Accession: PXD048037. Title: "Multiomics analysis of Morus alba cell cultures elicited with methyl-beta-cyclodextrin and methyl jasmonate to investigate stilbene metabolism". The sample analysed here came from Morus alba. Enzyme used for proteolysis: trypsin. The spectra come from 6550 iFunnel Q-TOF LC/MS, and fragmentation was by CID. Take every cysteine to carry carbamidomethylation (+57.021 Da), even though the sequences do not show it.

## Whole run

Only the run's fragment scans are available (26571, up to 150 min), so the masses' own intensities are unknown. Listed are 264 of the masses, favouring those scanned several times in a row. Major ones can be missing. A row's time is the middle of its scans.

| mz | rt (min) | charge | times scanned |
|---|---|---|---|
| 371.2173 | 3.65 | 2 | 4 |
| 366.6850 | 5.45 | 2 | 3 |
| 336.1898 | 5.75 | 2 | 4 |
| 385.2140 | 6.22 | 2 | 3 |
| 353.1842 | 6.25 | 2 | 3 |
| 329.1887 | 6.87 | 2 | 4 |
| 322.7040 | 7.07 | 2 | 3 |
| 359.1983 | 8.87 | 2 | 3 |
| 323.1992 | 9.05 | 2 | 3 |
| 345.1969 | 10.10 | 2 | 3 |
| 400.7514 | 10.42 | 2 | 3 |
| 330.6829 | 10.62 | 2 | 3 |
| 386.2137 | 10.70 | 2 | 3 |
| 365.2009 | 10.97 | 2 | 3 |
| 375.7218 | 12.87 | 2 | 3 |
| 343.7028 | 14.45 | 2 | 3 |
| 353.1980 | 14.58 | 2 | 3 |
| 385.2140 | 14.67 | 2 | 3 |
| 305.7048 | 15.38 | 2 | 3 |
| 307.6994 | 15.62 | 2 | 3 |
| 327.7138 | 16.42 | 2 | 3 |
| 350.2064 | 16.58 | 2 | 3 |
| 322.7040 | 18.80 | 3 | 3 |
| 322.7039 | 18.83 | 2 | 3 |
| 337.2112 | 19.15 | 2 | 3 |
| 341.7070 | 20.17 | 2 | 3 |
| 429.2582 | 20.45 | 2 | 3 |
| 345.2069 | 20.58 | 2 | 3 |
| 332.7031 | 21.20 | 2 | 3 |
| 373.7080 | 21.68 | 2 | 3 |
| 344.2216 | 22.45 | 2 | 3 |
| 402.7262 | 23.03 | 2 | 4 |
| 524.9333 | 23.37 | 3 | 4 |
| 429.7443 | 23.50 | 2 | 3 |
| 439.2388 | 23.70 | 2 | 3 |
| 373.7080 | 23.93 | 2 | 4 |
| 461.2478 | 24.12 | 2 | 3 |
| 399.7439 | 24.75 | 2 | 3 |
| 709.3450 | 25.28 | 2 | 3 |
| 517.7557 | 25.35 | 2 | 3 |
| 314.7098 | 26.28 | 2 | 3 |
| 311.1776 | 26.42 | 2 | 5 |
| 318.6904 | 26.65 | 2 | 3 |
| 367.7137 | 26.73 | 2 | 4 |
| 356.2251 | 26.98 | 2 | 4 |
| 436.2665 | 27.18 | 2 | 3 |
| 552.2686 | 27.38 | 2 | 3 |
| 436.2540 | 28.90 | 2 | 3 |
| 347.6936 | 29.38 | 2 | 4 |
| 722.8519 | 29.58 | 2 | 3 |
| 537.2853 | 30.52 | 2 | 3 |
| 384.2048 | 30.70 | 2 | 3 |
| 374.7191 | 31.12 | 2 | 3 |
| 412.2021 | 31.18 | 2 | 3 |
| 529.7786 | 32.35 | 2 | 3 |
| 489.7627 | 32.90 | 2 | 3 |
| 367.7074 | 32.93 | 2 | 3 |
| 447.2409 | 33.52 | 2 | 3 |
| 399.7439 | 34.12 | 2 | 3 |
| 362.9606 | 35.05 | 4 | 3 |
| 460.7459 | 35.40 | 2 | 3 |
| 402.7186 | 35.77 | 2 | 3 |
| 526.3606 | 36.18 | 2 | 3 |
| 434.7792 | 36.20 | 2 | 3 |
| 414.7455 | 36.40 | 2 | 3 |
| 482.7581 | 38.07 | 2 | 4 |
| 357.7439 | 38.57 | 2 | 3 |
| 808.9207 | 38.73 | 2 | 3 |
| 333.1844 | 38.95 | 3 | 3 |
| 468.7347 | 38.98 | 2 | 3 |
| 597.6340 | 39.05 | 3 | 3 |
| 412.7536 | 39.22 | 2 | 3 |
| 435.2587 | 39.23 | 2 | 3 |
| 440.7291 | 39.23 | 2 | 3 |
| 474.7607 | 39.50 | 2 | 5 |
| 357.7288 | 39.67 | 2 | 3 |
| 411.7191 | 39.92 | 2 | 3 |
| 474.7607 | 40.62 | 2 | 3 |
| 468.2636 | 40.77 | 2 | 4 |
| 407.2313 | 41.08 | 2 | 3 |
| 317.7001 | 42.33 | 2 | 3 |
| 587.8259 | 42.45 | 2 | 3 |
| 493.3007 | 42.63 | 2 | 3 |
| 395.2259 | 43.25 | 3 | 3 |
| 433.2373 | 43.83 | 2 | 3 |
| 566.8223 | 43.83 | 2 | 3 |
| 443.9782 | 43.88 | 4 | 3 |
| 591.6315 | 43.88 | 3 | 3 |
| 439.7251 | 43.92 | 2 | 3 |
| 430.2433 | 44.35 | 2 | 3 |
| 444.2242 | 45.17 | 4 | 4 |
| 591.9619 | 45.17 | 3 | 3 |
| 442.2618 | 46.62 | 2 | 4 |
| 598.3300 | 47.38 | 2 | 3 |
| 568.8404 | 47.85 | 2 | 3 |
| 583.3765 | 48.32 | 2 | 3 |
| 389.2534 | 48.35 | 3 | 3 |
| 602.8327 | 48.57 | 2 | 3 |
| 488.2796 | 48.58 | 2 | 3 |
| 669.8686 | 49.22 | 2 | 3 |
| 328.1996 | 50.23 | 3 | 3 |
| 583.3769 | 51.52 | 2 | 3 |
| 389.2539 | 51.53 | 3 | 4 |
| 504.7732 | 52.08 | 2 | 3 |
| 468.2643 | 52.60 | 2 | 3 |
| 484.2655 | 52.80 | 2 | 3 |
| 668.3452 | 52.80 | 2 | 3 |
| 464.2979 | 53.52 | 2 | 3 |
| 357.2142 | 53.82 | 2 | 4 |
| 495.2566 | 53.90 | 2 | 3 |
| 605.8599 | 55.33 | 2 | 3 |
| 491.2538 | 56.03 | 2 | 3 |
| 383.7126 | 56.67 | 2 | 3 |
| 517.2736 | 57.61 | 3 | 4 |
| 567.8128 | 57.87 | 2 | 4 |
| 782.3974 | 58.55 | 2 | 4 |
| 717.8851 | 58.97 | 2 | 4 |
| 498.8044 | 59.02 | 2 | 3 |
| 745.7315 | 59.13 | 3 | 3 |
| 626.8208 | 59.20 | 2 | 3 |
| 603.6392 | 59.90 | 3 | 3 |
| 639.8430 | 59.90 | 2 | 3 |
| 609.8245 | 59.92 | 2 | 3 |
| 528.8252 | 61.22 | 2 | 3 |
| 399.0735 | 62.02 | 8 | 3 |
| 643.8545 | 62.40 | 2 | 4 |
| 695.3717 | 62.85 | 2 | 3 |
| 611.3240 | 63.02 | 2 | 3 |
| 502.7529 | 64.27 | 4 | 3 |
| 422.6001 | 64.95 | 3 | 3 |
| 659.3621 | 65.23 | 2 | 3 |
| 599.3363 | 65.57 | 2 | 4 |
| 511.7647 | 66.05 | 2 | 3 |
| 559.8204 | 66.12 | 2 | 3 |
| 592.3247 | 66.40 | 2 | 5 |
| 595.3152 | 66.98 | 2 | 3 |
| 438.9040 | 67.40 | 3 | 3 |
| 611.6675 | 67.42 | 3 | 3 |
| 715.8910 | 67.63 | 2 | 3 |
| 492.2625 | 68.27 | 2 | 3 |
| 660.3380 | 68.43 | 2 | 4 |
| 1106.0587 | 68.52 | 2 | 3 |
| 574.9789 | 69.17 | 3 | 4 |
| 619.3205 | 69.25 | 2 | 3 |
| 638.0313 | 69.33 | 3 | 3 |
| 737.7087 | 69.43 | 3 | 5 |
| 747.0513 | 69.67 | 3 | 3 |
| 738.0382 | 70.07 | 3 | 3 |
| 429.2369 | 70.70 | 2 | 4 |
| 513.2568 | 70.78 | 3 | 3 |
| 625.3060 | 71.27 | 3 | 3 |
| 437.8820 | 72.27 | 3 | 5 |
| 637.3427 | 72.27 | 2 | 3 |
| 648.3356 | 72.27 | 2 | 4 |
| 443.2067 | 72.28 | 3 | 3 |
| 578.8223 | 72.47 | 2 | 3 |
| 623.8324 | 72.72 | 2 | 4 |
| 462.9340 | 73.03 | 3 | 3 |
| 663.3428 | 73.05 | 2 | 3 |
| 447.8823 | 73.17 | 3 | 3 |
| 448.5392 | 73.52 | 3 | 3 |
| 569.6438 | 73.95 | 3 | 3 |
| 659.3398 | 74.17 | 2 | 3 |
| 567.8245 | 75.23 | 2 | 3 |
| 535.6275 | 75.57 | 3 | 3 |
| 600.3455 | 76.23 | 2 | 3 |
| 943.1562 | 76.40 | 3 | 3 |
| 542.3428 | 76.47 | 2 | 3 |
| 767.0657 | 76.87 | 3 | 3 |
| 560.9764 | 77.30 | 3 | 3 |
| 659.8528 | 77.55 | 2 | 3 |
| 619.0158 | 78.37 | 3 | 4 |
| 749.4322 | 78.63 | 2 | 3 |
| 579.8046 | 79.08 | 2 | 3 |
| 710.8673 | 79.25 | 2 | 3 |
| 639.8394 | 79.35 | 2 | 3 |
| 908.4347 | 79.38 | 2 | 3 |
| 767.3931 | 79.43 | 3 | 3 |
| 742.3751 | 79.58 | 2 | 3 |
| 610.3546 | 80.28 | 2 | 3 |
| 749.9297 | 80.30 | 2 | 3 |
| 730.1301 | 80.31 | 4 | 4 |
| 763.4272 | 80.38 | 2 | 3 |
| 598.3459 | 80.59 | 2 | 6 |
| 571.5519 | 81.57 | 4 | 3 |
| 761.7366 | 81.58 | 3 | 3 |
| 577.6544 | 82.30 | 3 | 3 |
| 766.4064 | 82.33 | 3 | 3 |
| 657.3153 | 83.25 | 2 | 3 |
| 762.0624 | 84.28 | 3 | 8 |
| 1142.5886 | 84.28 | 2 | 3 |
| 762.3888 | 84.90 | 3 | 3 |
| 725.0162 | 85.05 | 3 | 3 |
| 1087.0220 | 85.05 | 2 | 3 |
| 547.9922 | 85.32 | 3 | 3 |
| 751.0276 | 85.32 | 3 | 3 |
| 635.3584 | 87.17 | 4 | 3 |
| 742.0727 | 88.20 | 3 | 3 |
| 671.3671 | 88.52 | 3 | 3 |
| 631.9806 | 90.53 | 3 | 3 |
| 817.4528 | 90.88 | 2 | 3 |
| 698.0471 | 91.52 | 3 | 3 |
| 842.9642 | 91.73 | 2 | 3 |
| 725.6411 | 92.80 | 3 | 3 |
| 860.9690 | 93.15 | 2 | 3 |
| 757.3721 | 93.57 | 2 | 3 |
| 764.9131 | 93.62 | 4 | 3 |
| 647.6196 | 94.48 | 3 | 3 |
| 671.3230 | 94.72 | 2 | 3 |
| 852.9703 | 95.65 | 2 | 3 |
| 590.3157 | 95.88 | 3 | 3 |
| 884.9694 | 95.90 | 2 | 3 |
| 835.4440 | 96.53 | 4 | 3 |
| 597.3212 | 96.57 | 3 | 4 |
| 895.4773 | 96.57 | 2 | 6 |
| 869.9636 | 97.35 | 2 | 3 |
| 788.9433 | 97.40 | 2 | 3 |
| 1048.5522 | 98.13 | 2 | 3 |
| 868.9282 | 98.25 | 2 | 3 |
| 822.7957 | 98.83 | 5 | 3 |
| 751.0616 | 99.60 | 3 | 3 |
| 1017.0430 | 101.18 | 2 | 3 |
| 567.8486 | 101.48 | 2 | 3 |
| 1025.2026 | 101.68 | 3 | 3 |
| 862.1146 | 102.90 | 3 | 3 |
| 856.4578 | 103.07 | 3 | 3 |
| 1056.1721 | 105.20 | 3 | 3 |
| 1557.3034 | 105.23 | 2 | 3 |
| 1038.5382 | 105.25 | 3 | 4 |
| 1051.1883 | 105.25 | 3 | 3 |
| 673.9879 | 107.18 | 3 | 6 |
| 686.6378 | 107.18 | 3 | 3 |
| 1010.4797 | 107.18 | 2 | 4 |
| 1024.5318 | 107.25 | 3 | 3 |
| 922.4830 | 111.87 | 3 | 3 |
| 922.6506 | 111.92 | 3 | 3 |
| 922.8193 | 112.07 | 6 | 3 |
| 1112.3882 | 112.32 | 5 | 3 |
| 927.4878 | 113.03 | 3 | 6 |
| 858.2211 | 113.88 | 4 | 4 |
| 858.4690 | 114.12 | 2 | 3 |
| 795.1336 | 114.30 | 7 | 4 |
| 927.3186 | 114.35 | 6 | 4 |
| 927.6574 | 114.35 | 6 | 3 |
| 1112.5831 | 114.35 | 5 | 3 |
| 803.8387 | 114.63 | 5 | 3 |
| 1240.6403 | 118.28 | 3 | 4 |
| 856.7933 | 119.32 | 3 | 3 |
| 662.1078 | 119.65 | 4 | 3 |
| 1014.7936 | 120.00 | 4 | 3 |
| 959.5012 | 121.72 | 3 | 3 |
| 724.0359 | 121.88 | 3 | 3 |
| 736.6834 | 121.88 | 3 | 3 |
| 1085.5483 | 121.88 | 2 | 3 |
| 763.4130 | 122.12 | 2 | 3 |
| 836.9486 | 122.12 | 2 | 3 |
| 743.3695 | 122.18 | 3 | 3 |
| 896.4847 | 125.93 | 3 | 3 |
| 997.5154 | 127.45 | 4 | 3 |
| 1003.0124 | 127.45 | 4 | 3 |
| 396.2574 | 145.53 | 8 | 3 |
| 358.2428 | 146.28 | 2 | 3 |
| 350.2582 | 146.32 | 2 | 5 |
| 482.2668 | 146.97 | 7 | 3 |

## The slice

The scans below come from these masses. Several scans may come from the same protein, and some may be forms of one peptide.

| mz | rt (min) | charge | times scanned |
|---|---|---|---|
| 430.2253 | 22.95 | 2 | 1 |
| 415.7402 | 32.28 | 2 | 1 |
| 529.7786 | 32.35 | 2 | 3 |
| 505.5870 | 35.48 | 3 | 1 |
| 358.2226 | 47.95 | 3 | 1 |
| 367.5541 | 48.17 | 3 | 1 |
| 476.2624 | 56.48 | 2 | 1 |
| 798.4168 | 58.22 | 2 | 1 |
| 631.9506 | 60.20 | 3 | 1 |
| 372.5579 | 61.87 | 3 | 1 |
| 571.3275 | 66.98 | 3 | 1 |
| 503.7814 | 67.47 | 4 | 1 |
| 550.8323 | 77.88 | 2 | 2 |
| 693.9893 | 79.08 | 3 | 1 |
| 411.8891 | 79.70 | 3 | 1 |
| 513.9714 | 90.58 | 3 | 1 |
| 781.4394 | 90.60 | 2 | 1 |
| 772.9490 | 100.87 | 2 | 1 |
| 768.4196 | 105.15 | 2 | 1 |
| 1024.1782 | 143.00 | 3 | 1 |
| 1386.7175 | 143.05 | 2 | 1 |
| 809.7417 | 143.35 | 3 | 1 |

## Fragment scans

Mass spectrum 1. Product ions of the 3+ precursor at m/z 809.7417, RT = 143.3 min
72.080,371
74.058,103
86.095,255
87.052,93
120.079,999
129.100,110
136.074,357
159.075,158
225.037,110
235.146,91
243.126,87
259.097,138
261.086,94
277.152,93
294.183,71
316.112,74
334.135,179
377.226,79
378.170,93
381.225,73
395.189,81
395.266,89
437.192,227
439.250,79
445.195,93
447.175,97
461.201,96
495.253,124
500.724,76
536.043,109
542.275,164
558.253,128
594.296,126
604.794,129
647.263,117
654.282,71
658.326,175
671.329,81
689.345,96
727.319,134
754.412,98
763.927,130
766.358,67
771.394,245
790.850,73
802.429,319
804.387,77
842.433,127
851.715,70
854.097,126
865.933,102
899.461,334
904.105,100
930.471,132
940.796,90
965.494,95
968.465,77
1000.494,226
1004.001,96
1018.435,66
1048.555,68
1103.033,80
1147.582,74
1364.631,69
Peak identities:
* 294.183 = y2
* 495.253 = y4
* 658.326 = y5
* 771.394 = y6
* 842.433 = y7
* 899.461 = y8
* 1000.494 = y9
* 1147.582 = y10
* 334.135 = b3
* 689.345 = b6
* 802.429 = b7
* 965.494 = b8
* 129.100 = y1-H2O
* 277.152 = y2-NH3
* 804.387 = y14-H2O²⁺
* 1103.033 = y19-H2O²⁺
* 558.253 = b5-H2O
* 671.329 = b6-H2O
* 159.075 = int(TG)
* 316.112 = int(GEE)
* 72.080 = imm(V)
* 86.095 = imm(L/I)
* 120.079 = imm(F)
* 136.074 = imm(Y)
Shortlist:
- FGEELLLYVDTFTGAIYNSFK, 0.99

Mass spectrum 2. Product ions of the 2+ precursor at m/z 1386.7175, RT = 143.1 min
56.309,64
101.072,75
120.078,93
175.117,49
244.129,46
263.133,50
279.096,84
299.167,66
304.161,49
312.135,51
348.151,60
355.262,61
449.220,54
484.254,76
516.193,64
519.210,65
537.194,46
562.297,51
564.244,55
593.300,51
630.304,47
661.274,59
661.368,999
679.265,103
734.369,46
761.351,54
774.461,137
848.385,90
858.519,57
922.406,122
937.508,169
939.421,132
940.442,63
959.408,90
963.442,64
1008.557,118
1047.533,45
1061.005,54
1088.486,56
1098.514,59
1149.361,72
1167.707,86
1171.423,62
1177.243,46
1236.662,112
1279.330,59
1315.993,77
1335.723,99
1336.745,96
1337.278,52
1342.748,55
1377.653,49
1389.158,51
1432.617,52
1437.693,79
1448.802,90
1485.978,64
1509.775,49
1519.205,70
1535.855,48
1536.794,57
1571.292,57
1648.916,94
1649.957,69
Peak identities:
* 175.117 = y1
* 304.161 = y2
* 661.368 = y5
* 774.461 = y6
* 937.508 = y7
* 1008.557 = y8
* 1236.662 = y10
* 1335.723 = y11
* 1448.802 = y12
* 1535.855 = y13
* 1648.916 = y14
* 679.265 = b6
* 939.421 = b8
* 1437.693 = b13
* 1536.794 = b14
* 661.274 = b6-H2O
* 562.297 = int(PFFLG)
* 101.072 = imm(Q)
* 120.078 = imm(F)
Shortlist:
- FDDGPFFLGQLSLVDIAYIPFIER, 0.99

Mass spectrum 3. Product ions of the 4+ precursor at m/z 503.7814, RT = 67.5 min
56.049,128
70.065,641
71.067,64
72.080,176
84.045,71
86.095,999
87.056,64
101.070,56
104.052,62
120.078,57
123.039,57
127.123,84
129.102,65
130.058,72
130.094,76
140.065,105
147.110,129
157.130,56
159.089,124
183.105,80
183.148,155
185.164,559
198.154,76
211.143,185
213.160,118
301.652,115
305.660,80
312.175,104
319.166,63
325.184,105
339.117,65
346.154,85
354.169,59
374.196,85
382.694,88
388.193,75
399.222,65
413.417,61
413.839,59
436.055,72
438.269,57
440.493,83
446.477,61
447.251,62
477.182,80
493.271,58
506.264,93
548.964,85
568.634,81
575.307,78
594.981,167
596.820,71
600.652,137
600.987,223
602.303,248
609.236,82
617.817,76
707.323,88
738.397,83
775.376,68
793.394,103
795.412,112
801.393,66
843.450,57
Peak identities:
* 147.110 = y1
* 447.251 = y3
* 305.660 = y4²⁺
* 374.196 = y8³⁺
* 617.817 = y9²⁺
* 738.397 = y11²⁺
* 795.412 = y12²⁺
* 600.652 = y14³⁺
* 213.160 = b2
* 129.102 = y1-H2O
* 843.450 = y13-NH3²⁺
* 185.164 = a2
* 183.148 = int(PI-CO)
* 211.143 = int(PI)
* 325.184 = int(PIN)
* 438.269 = int(PINL)
* 70.065 = imm(P)
* 72.080 = imm(V)
* 84.045 = imm(E-H2O)
* 86.095 = imm(L/I)
* 87.056 = imm(N)
* 101.070 = imm(Q)
* 159.089 = imm(W)
* 71.067 = imm(P) iso1
* 600.987 = y14³⁺ iso1
Shortlist:
- LVPINLQNRPAWYK[Carbamyl]EK, 0.35

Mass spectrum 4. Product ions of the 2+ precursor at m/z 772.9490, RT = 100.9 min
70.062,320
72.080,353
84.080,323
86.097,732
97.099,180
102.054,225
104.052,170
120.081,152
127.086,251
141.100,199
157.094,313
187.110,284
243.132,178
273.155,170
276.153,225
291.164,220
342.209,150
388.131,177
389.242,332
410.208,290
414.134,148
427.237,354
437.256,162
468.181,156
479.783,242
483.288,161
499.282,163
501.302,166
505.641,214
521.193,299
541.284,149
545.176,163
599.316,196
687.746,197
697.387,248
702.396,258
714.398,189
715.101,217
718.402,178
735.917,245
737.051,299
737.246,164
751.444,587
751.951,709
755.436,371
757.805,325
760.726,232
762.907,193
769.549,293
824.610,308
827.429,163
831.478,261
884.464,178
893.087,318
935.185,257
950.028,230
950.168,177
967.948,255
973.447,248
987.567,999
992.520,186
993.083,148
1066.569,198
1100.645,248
Peak identities:
* 276.153 = y2
* 389.242 = y3
* 718.402 = y6
* 831.478 = y7
* 987.567 = y9
* 1100.645 = y10
* 187.110 = b2
* 714.398 = y13-H2O²⁺
* 427.237 = b4-H2O
* 697.387 = b7-NH3
* 72.080 = imm(V)
* 84.080 = imm(K-NH3)
* 86.097 = imm(L/I)
* 102.054 = imm(E)
Shortlist:
- VSSK[Carbamyl]IGVIESLLEK, 0.90

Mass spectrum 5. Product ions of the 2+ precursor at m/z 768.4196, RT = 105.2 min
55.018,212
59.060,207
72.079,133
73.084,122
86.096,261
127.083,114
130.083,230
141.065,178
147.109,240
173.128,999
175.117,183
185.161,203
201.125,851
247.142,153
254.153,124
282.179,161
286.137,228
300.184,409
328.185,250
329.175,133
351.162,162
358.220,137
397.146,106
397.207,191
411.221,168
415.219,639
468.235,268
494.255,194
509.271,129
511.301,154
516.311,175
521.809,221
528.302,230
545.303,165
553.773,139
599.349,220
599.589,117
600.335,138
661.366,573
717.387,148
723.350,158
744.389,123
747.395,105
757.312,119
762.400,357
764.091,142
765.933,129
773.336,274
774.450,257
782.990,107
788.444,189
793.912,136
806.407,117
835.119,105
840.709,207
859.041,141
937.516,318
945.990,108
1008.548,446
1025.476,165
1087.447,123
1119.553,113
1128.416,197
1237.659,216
Compared with scan 2, the neutral mass is about 1236.60 Da lighter. Shared peaks include that scan's y1, y5, y6, y7 and y8.
Peak identities:
* 175.117 = y1
* 661.366 = y5
* 774.450 = y6
* 937.516 = y7
* 1008.548 = y8
* 201.125 = b2
* 415.219 = b4
* 528.302 = b5
* 599.349 = b6
* 762.400 = b7
* 282.179 = b3-H2O
* 397.207 = b4-H2O
* 744.389 = b7-H2O
* 173.128 = a2
* 328.185 = int(LVD)
* 72.079 = imm(V)
* 86.096 = imm(L/I)
Shortlist:
- SLVDIAYIPFIER, 0.90

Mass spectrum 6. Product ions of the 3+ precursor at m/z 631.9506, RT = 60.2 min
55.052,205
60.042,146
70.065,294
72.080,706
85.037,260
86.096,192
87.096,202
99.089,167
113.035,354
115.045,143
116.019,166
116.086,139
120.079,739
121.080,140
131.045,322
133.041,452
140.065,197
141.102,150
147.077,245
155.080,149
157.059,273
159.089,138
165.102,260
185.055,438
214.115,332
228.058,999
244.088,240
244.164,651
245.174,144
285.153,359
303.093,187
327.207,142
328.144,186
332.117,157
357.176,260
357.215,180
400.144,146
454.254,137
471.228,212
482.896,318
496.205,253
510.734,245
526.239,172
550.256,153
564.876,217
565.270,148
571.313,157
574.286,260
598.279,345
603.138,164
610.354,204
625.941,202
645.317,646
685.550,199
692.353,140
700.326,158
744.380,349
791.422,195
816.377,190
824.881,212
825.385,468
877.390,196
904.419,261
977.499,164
Peak identities: no ion series assigned
Shortlist: unidentified

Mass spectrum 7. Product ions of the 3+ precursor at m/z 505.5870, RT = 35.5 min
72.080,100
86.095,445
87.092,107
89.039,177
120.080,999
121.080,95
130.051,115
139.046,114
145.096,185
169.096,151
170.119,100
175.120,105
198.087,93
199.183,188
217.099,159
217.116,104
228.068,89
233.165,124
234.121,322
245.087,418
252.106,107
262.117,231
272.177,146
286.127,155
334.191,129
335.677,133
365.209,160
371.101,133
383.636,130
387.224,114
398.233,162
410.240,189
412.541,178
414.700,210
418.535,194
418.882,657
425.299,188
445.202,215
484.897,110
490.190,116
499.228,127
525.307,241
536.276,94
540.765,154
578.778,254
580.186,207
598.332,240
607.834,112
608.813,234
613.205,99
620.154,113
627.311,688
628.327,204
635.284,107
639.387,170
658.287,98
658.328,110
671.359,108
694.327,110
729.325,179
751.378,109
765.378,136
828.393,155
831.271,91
Peak identities:
* 175.120 = y1
* 286.127 = y5²⁺
* 658.287 = y6
* 729.325 = y7
* 828.393 = y8
* 414.700 = y8²⁺
* 578.778 = y12²⁺
* 627.311 = y13²⁺
* 262.117 = b2
* 234.121 = a2
* 72.080 = imm(V)
* 120.080 = imm(F)
Shortlist:
- FNPAGTVVASGSHDR, 0.99

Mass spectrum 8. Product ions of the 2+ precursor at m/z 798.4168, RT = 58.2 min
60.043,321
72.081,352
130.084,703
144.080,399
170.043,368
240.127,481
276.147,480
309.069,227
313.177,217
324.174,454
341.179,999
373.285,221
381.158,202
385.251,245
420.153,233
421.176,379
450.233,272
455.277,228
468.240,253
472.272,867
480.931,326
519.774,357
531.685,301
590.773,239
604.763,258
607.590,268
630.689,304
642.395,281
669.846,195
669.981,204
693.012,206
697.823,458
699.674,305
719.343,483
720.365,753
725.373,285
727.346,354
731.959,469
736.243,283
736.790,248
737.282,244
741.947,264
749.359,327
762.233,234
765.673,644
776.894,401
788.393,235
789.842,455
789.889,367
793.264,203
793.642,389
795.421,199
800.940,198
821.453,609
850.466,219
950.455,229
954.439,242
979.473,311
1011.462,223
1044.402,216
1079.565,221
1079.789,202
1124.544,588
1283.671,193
Peak identities:
* 468.240 = y4
* 725.373 = y7
* 954.439 = y10
* 1011.462 = y11
* 1124.544 = y12
* 669.846 = y14²⁺
* 720.365 = y15²⁺
* 472.272 = b5
* 130.084 = y1-NH3
* 450.233 = y4-H2O
* 341.179 = b4-H2O
* 789.889 = precursor-NH3²⁺
* 60.043 = imm(S)
* 72.081 = imm(V)
Shortlist:
- GVTTIIGGGDSVAAVEK + a sodium ion in place of a proton (+21.982 Da) (site open), 0.40

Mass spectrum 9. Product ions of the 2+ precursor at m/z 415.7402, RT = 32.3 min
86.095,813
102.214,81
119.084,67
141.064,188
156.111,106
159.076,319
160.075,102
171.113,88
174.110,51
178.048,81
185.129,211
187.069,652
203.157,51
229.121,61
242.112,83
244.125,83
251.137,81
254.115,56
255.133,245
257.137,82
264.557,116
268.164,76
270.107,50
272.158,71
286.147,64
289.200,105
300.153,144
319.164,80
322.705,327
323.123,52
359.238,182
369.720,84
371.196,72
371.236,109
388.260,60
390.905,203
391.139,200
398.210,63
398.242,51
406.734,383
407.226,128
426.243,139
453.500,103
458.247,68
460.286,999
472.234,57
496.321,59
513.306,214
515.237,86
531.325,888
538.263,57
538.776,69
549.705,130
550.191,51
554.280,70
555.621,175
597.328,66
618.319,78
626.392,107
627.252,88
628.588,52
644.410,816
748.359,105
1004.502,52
Peak identities:
* 359.238 = y3
* 460.286 = y4
* 531.325 = y5
* 644.410 = y6
* 322.705 = y6²⁺
* 187.069 = b2
* 300.153 = b3
* 371.196 = b4
* 472.234 = b5
* 513.306 = y5-H2O
* 626.392 = y6-H2O
* 159.076 = a2
* 272.158 = a3
* 406.734 = precursor-H2O²⁺
* 407.226 = precursor-NH3²⁺
* 86.095 = imm(L/I)
Shortlist:
- GELATALR, 0.95

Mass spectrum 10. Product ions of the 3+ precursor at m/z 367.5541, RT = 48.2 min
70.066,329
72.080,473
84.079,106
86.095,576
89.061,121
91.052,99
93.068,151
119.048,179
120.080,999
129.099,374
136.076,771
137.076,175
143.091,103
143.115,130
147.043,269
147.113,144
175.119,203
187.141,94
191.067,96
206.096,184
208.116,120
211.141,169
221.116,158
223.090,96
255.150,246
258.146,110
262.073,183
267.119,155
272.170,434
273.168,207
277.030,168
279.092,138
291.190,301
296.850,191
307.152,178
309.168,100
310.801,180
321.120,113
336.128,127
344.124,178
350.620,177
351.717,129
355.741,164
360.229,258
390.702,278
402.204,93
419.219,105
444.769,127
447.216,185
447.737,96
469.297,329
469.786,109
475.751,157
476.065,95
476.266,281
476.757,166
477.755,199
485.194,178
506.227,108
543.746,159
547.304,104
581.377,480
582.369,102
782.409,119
Peak identities:
* 175.119 = y1
* 272.170 = y2
* 581.377 = y5
* 291.190 = y5²⁺
* 469.297 = y8²⁺
* 279.092 = b2
* 309.168 = b5²⁺
* 255.150 = y2-NH3
* 70.066 = imm(P)
* 72.080 = imm(V)
* 84.079 = imm(K-NH3)
* 86.095 = imm(L/I)
* 136.076 = imm(Y)
Shortlist:
- YS[Formyl]LKPLVPR, 0.75
- [Formyl]-YSLKPLVPR, 0.15

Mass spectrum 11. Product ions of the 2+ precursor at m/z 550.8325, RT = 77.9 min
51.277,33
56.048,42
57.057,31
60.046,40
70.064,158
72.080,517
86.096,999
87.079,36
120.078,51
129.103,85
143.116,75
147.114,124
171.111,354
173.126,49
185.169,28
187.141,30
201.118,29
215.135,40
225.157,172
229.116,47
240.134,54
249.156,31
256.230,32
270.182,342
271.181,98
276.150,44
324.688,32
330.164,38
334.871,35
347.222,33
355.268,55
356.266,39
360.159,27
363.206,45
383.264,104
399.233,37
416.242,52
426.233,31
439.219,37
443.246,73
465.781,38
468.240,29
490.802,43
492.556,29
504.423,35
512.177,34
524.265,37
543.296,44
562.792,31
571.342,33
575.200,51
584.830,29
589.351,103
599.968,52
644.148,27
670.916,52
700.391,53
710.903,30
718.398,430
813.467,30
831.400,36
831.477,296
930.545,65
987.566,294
Against scan 4, the neutral mass is about 444.23 Da lighter. Recurring here: scan 4's y2, y6, y7 and y9.
Peak identities:
* 147.114 = y1
* 276.150 = y2
* 589.351 = y5
* 718.398 = y6
* 831.477 = y7
* 416.242 = y7²⁺
* 930.545 = y8
* 465.781 = y8²⁺
* 987.566 = y9
* 171.111 = b2
* 270.182 = b3
* 383.264 = b4
* 129.103 = y1-H2O
* 571.342 = y5-H2O
* 700.391 = y6-H2O
* 813.467 = y7-H2O
* 143.116 = a2
* 355.268 = a4
* 330.164 = int(IES)
* 443.246 = int(IESL)
* 72.080 = imm(V)
* 86.096 = imm(L/I)
Shortlist:
- IGVIESLLEK, 0.99

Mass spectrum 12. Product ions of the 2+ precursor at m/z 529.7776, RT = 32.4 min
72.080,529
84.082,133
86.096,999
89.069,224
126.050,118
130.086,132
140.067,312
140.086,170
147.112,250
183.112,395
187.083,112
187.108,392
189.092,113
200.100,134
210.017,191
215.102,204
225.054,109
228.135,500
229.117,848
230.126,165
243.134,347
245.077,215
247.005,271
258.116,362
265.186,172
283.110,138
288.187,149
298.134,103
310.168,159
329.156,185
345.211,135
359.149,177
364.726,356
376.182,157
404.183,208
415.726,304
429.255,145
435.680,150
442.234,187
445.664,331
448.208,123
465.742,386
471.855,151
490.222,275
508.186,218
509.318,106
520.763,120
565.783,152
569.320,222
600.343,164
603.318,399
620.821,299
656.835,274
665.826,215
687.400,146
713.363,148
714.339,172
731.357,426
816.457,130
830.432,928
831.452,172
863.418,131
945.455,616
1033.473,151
Peak identities:
* 147.112 = y1
* 376.182 = y3
* 490.222 = y4
* 603.318 = y5
* 731.357 = y6
* 830.432 = y7
* 415.726 = y7²⁺
* 945.455 = y8
* 229.117 = b2
* 569.320 = b5
* 130.086 = y1-NH3
* 359.149 = y3-NH3
* 713.363 = y6-H2O
* 714.339 = y6-NH3
* 310.168 = b3-H2O
* 520.763 = precursor-H2O²⁺
* 187.108 = int(DV-CO)
* 215.102 = int(DV)
* 228.135 = int(VQ)
* 72.080 = imm(V)
* 84.082 = imm(K-NH3)
* 86.096 = imm(L/I)
Shortlist:
- IDVQLNNDK, 0.99

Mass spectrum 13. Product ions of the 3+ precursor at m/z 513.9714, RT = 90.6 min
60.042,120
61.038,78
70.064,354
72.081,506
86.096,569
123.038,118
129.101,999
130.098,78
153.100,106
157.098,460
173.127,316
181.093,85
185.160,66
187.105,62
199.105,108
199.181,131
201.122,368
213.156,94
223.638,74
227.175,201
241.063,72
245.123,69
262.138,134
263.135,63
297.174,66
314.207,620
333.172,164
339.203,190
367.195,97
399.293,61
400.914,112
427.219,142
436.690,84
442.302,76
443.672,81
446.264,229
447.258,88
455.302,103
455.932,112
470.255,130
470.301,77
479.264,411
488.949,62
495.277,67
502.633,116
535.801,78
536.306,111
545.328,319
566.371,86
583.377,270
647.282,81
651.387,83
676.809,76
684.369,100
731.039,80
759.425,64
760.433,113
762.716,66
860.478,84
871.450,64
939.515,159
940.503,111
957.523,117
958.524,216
Peak identities:
* 262.138 = y2
* 333.172 = y3
* 446.264 = y4
* 223.638 = y4²⁺
* 545.328 = y5
* 759.425 = y7
* 860.478 = y8
* 957.523 = y9
* 479.264 = y9²⁺
* 535.801 = y10²⁺
* 157.098 = b2
* 470.301 = b5
* 583.377 = b6
* 939.515 = y9-H2O
* 940.503 = y9-NH3
* 470.255 = y9-H2O²⁺
* 339.203 = b4-H2O
* 129.101 = a2
* 442.302 = a5
* 173.127 = int(SI-CO)
* 199.105 = int(PT)
* 199.181 = int(IL-CO)
* 201.122 = int(SI)
* 227.175 = int(IL)
* 314.207 = int(SIL)
* 427.219 = int(LPTD)
* 70.064 = imm(P)
* 72.081 = imm(V)
* 86.096 = imm(L/I)
Shortlist:
- GVSILLPTDVVIADK, 0.99

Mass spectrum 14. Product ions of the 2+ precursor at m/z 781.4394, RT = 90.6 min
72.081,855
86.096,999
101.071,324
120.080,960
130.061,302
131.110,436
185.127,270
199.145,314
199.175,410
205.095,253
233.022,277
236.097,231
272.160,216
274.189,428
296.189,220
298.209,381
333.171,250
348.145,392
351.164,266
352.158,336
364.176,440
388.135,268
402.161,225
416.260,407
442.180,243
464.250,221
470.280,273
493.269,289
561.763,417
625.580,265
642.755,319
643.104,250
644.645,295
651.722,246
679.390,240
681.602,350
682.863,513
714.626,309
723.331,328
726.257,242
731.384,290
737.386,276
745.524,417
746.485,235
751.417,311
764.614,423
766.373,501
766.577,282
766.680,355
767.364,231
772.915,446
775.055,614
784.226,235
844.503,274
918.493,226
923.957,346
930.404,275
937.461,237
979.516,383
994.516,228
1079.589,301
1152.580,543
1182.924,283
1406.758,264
Peak identities: no ion series assigned
Shortlist: not identified

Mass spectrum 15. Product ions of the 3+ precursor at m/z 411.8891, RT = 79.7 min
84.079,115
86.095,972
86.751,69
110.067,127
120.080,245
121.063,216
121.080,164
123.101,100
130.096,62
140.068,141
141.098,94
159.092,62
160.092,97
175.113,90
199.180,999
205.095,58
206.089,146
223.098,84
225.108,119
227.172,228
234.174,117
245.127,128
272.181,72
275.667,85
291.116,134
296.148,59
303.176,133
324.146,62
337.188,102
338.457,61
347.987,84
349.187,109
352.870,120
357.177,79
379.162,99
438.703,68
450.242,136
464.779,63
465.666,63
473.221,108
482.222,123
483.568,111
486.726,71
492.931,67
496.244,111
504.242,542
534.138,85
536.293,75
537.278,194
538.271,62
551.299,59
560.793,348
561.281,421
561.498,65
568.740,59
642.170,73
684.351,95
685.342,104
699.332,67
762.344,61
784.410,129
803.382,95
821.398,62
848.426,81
Peak identities:
* 303.176 = y3
* 450.242 = y4
* 537.278 = y5
* 684.351 = y6
* 821.398 = y7
* 504.242 = y8²⁺
* 560.793 = y9²⁺
* 227.172 = b2
* 349.187 = b5²⁺
* 784.410 = b6
* 803.382 = y7-H2O
* 199.180 = a2
* 205.095 = int(FG)
* 296.148 = int(WH-CO)
* 324.146 = int(WH)
* 86.095 = imm(L/I)
* 120.080 = imm(F)
* 159.092 = imm(W)
Shortlist:
- LLWHFSFGAR, 0.99

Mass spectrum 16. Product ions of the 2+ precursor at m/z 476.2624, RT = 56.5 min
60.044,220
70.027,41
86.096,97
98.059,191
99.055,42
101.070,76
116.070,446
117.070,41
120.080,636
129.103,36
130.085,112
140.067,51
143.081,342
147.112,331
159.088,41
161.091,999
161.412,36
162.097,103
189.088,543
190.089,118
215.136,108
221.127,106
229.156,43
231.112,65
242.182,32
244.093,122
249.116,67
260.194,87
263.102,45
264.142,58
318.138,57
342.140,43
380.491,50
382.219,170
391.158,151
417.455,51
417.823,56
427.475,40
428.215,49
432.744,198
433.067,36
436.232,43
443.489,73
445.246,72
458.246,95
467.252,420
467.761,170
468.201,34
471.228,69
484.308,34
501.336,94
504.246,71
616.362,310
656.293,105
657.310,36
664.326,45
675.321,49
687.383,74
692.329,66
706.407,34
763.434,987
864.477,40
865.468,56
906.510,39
Peak identities:
* 147.112 = y1
* 260.194 = y2
* 501.336 = y4
* 616.362 = y5
* 763.434 = y6
* 382.219 = y6²⁺
* 864.477 = y7
* 432.744 = y7²⁺
* 189.088 = b2
* 692.329 = b6
* 129.103 = y1-H2O
* 130.085 = y1-NH3
* 242.182 = y2-H2O
* 484.308 = y4-NH3
* 318.138 = b3-H2O
* 60.044 = a1
* 161.091 = a2
* 664.326 = a6
* 467.252 = precursor-H2O²⁺
* 244.093 = int(DQ)
* 263.102 = int(FD)
* 391.158 = int(FDQ)
* 86.096 = imm(L/I)
* 101.070 = imm(Q)
* 120.080 = imm(F)
* 190.089 = b2 iso1
Shortlist:
- STFDQLLK, 0.99

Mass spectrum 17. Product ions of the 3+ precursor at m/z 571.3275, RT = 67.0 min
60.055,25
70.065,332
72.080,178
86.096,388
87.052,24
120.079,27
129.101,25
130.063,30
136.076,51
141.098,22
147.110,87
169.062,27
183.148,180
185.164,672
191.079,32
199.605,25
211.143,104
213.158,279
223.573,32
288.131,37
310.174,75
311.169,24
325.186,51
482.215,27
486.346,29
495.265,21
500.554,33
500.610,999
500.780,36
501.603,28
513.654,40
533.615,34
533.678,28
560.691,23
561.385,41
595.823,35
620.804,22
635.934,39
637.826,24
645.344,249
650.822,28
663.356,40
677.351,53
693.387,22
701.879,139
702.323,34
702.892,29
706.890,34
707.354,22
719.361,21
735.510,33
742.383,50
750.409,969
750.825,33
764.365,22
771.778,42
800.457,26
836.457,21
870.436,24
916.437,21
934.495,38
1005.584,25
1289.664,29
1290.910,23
Peak identities:
* 147.110 = y1
* 310.174 = y2
* 934.495 = y7
* 1289.664 = y10
* 645.344 = y10²⁺
* 701.879 = y11²⁺
* 750.409 = y12²⁺
* 213.158 = b2
* 129.101 = y1-H2O
* 693.387 = b12-NH3²⁺
* 185.164 = a2
* 183.148 = int(PI-CO)
* 211.143 = int(PI)
* 325.186 = int(PIN)
* 70.065 = imm(P)
* 72.080 = imm(V)
* 86.096 = imm(L/I)
* 136.076 = imm(Y)
Shortlist:
- LVPINLQNRPAWYK, 0.90

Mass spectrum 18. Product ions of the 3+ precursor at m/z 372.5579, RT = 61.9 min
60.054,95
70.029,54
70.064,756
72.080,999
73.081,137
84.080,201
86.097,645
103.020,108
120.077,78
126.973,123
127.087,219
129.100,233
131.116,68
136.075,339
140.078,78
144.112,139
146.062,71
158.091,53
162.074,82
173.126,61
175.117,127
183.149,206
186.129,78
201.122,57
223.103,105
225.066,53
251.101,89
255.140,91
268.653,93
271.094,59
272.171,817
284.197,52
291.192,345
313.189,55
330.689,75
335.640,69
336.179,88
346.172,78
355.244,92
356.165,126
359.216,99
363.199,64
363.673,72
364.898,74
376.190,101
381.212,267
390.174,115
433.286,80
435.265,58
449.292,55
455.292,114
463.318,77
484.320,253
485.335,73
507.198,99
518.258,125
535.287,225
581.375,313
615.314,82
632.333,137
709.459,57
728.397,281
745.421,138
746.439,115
Peak identities:
* 175.117 = y1
* 272.171 = y2
* 484.320 = y4
* 581.375 = y5
* 291.192 = y5²⁺
* 433.286 = y7²⁺
* 251.101 = b2
* 535.287 = b4
* 632.333 = b5
* 745.421 = b6
* 158.091 = y1-NH3
* 346.172 = b3-H2O
* 518.258 = b4-NH3
* 615.314 = b5-NH3
* 728.397 = b6-NH3
* 223.103 = a2
* 173.126 = int(SL-CO)
* 201.122 = int(SL)
* 70.064 = imm(P)
* 72.080 = imm(V)
* 86.097 = imm(L/I)
* 136.075 = imm(Y)
Shortlist:
- YSLK[Carbamyl]PLVPR, 0.80
- [Carbamyl]-YSLKPLVPR, 0.10

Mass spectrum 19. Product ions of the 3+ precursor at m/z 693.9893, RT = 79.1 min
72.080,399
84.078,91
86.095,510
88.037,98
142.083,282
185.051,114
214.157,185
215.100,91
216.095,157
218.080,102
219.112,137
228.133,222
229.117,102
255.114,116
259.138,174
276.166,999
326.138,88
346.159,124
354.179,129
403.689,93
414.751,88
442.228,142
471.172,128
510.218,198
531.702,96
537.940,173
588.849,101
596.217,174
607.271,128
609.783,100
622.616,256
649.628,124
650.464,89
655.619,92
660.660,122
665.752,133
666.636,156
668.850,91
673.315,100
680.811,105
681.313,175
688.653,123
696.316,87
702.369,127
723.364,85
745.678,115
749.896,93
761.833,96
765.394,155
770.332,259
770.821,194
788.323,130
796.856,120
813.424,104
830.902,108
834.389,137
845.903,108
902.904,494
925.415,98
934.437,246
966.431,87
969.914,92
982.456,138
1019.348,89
Peak identities:
* 276.166 = y2
* 607.271 = y5
* 834.389 = y7
* 770.332 = y13²⁺
* 215.100 = b2
* 442.228 = b4
* 259.138 = y2-NH3
* 761.833 = y13-NH3²⁺
* 72.080 = imm(V)
* 86.095 = imm(L/I)
Shortlist:
- VDLNVPLDDNLNITDDTR plus a calcium ion in place of two protons (+37.947 Da), site not determined, 0.40

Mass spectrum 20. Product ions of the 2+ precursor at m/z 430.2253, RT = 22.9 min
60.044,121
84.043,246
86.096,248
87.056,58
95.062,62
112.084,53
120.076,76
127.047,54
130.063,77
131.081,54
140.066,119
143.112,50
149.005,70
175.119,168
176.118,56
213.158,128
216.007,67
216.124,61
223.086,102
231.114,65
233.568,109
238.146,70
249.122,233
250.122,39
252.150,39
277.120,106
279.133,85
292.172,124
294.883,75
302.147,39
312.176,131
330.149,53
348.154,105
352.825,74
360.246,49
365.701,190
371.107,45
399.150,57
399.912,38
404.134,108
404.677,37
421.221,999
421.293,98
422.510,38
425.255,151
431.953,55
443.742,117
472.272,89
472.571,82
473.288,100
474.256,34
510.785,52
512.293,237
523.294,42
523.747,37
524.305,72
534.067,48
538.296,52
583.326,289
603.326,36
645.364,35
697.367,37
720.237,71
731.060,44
Peak identities:
* 175.119 = y1
* 312.176 = y2
* 425.255 = y3
* 512.293 = y4
* 583.326 = y5
* 292.172 = y5²⁺
* 365.701 = y6²⁺
* 277.120 = b2
* 348.154 = b3
* 330.149 = b3-H2O
* 249.122 = a2
* 421.221 = precursor-H2O²⁺
* 60.044 = imm(S)
* 84.043 = imm(E-H2O)
* 86.096 = imm(L/I)
Shortlist:
- EFASLHR, 0.99

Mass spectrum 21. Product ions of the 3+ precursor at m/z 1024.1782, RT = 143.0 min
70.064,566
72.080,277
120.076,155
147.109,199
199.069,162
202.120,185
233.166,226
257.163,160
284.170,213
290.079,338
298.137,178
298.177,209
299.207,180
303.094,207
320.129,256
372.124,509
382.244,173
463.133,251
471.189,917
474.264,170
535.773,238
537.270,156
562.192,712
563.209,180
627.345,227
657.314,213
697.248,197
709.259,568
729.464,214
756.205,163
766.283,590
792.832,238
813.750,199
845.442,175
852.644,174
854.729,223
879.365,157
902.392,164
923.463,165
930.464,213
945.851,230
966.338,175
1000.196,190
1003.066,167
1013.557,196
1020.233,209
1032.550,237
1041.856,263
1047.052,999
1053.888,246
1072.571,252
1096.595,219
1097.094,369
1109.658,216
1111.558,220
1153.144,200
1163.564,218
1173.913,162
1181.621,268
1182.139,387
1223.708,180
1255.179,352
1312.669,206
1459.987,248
Peak identities:
* 147.109 = y1
* 284.170 = y2
* 1047.052 = y21²⁺
* 1096.595 = y22²⁺
* 1153.144 = y23²⁺
* 1181.621 = y24²⁺
* 1255.179 = y25²⁺
* 303.094 = b2
* 463.133 = b3
* 562.192 = b4
* 709.259 = b5
* 766.283 = b6
* 879.365 = b7
* 72.080 = imm(V)
* 1097.094 = y22²⁺ iso1
Shortlist:
- [Acetyl]-MECVFGLVGNGFAVVAADTSAVHSILVHK, 0.90

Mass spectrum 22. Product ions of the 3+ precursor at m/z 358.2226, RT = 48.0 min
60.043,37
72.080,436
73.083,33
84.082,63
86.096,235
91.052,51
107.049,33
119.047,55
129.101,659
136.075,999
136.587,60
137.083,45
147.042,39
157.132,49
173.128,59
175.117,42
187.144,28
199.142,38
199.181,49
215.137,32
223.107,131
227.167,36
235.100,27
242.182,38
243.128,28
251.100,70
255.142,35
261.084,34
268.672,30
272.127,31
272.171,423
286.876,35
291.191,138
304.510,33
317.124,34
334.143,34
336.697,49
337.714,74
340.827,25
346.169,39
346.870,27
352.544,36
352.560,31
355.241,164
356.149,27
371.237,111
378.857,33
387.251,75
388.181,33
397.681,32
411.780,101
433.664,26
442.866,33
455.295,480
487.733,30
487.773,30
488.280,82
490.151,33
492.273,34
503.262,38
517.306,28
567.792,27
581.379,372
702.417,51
Peak identities:
* 175.117 = y1
* 272.171 = y2
* 371.237 = y3
* 581.379 = y5
* 291.191 = y5²⁺
* 355.241 = y6²⁺
* 411.780 = y7²⁺
* 455.295 = y8²⁺
* 251.100 = b2
* 492.273 = b4
* 702.417 = b6
* 255.142 = y2-NH3
* 223.107 = a2
* 352.544 = precursor-NH3³⁺
* 60.043 = imm(S)
* 72.080 = imm(V)
* 86.096 = imm(L/I)
* 136.075 = imm(Y)
* 73.083 = imm(V) iso1
Shortlist:
- YSLKPLVPR, 0.99

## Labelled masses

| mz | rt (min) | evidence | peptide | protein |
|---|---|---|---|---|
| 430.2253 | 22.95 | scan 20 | EFASLHR | ATP synthase subunit d, mitochondrial (W9SNX9) |
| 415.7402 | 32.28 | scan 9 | GELATALR | Proteasome subunit beta (W9SNM7) |
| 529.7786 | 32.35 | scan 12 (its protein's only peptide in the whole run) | IDVQLNNDK | Next to BRCA1 protein 1 (W9RJB5) (rests on one peptide) |
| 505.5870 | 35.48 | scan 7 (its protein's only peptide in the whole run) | FNPAGTVVASGSHDR | U5 small nuclear ribonucleoprotein 40 kDa protein (W9SFC3) (rests on one peptide) |
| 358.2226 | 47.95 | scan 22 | YSLKPLVPR | Phosphoglycerate kinase (W9QWX1) |
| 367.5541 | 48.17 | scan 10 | YS[Formyl]LKPLVPR (site uncertain) | Phosphoglycerate kinase (W9QWX1) |
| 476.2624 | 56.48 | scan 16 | STFDQLLK | Endochitinase 1 (W9RW85) |
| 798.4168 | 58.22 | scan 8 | GVTTIIGGGDSVAAVEK with a sodium ion in place of a proton (+21.982 Da); the site is not settled (only a guess) | Phosphoglycerate kinase (W9QWX1), if the peptide is right |
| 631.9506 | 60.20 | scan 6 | no label | - |
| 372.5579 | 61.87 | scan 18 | YSLK[Carbamyl]PLVPR (site uncertain) | Phosphoglycerate kinase (W9QWX1) |
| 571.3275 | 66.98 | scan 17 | LVPINLQNRPAWYK | glutathione transferase (W9QWL1) |
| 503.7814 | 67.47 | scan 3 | LVPINLQNRPAWYK[Carbamyl]EK (only a guess) | glutathione transferase (W9QWL1), if the peptide is right |
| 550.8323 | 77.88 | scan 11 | IGVIESLLEK | Phosphoglycerate kinase (W9QWX1) |
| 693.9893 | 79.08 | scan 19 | VDLNVPLDDNLNITDDTR and a calcium ion in place of two protons (+37.947 Da), position not fixed by the fragments (only a guess) | Phosphoglycerate kinase (W9QWX1), if the peptide is right |
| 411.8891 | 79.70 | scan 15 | LLWHFSFGAR | E1 ubiquitin-activating enzyme (W9QQR2) |
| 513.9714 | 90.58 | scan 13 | GVSILLPTDVVIADK | Phosphoglycerate kinase (W9QWX1) |
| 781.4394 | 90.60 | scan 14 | no label | - |
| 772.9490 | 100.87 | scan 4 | VSSK[Carbamyl]IGVIESLLEK | Phosphoglycerate kinase (W9QWX1) |
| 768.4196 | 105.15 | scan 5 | SLVDIAYIPFIER | glutathione transferase (W9QWL1) |
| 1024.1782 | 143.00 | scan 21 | [Acetyl]-MECVFGLVGNGFAVVAADTSAVHSILVHK | Proteasome subunit beta (W9SNM7) |
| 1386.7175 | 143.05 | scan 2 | FDDGPFFLGQLSLVDIAYIPFIER | glutathione transferase (W9QWL1) |
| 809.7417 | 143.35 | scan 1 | FGEELLLYVDTFTGAIYNSFK | glutathione transferase (W9QWL1) |

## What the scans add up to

- Scans 1, 2, 5 and 17: 4 peptides of glutathione transferase (L484_005714, W9QWL1, Morus notabilis). These scans cover residues 58-71, 119-139 and 171-194 of its 418 residues. Scan 3 may belong here too.
- Scans 4, 10, 11, 13, 18 and 22: 4 peptides of Phosphoglycerate kinase (L484_003013, W9QWX1, Morus notabilis). These scans cover residues 75-83, 203-216 and 262-276 of its 401 residues. Scans 8 and 19 may belong here too.
- Scans 9 and 21: 2 peptides of Proteasome subunit beta (L484_002590, W9SNM7, Morus notabilis). These scans cover residues 1-29 and 86-93 of its 205 residues.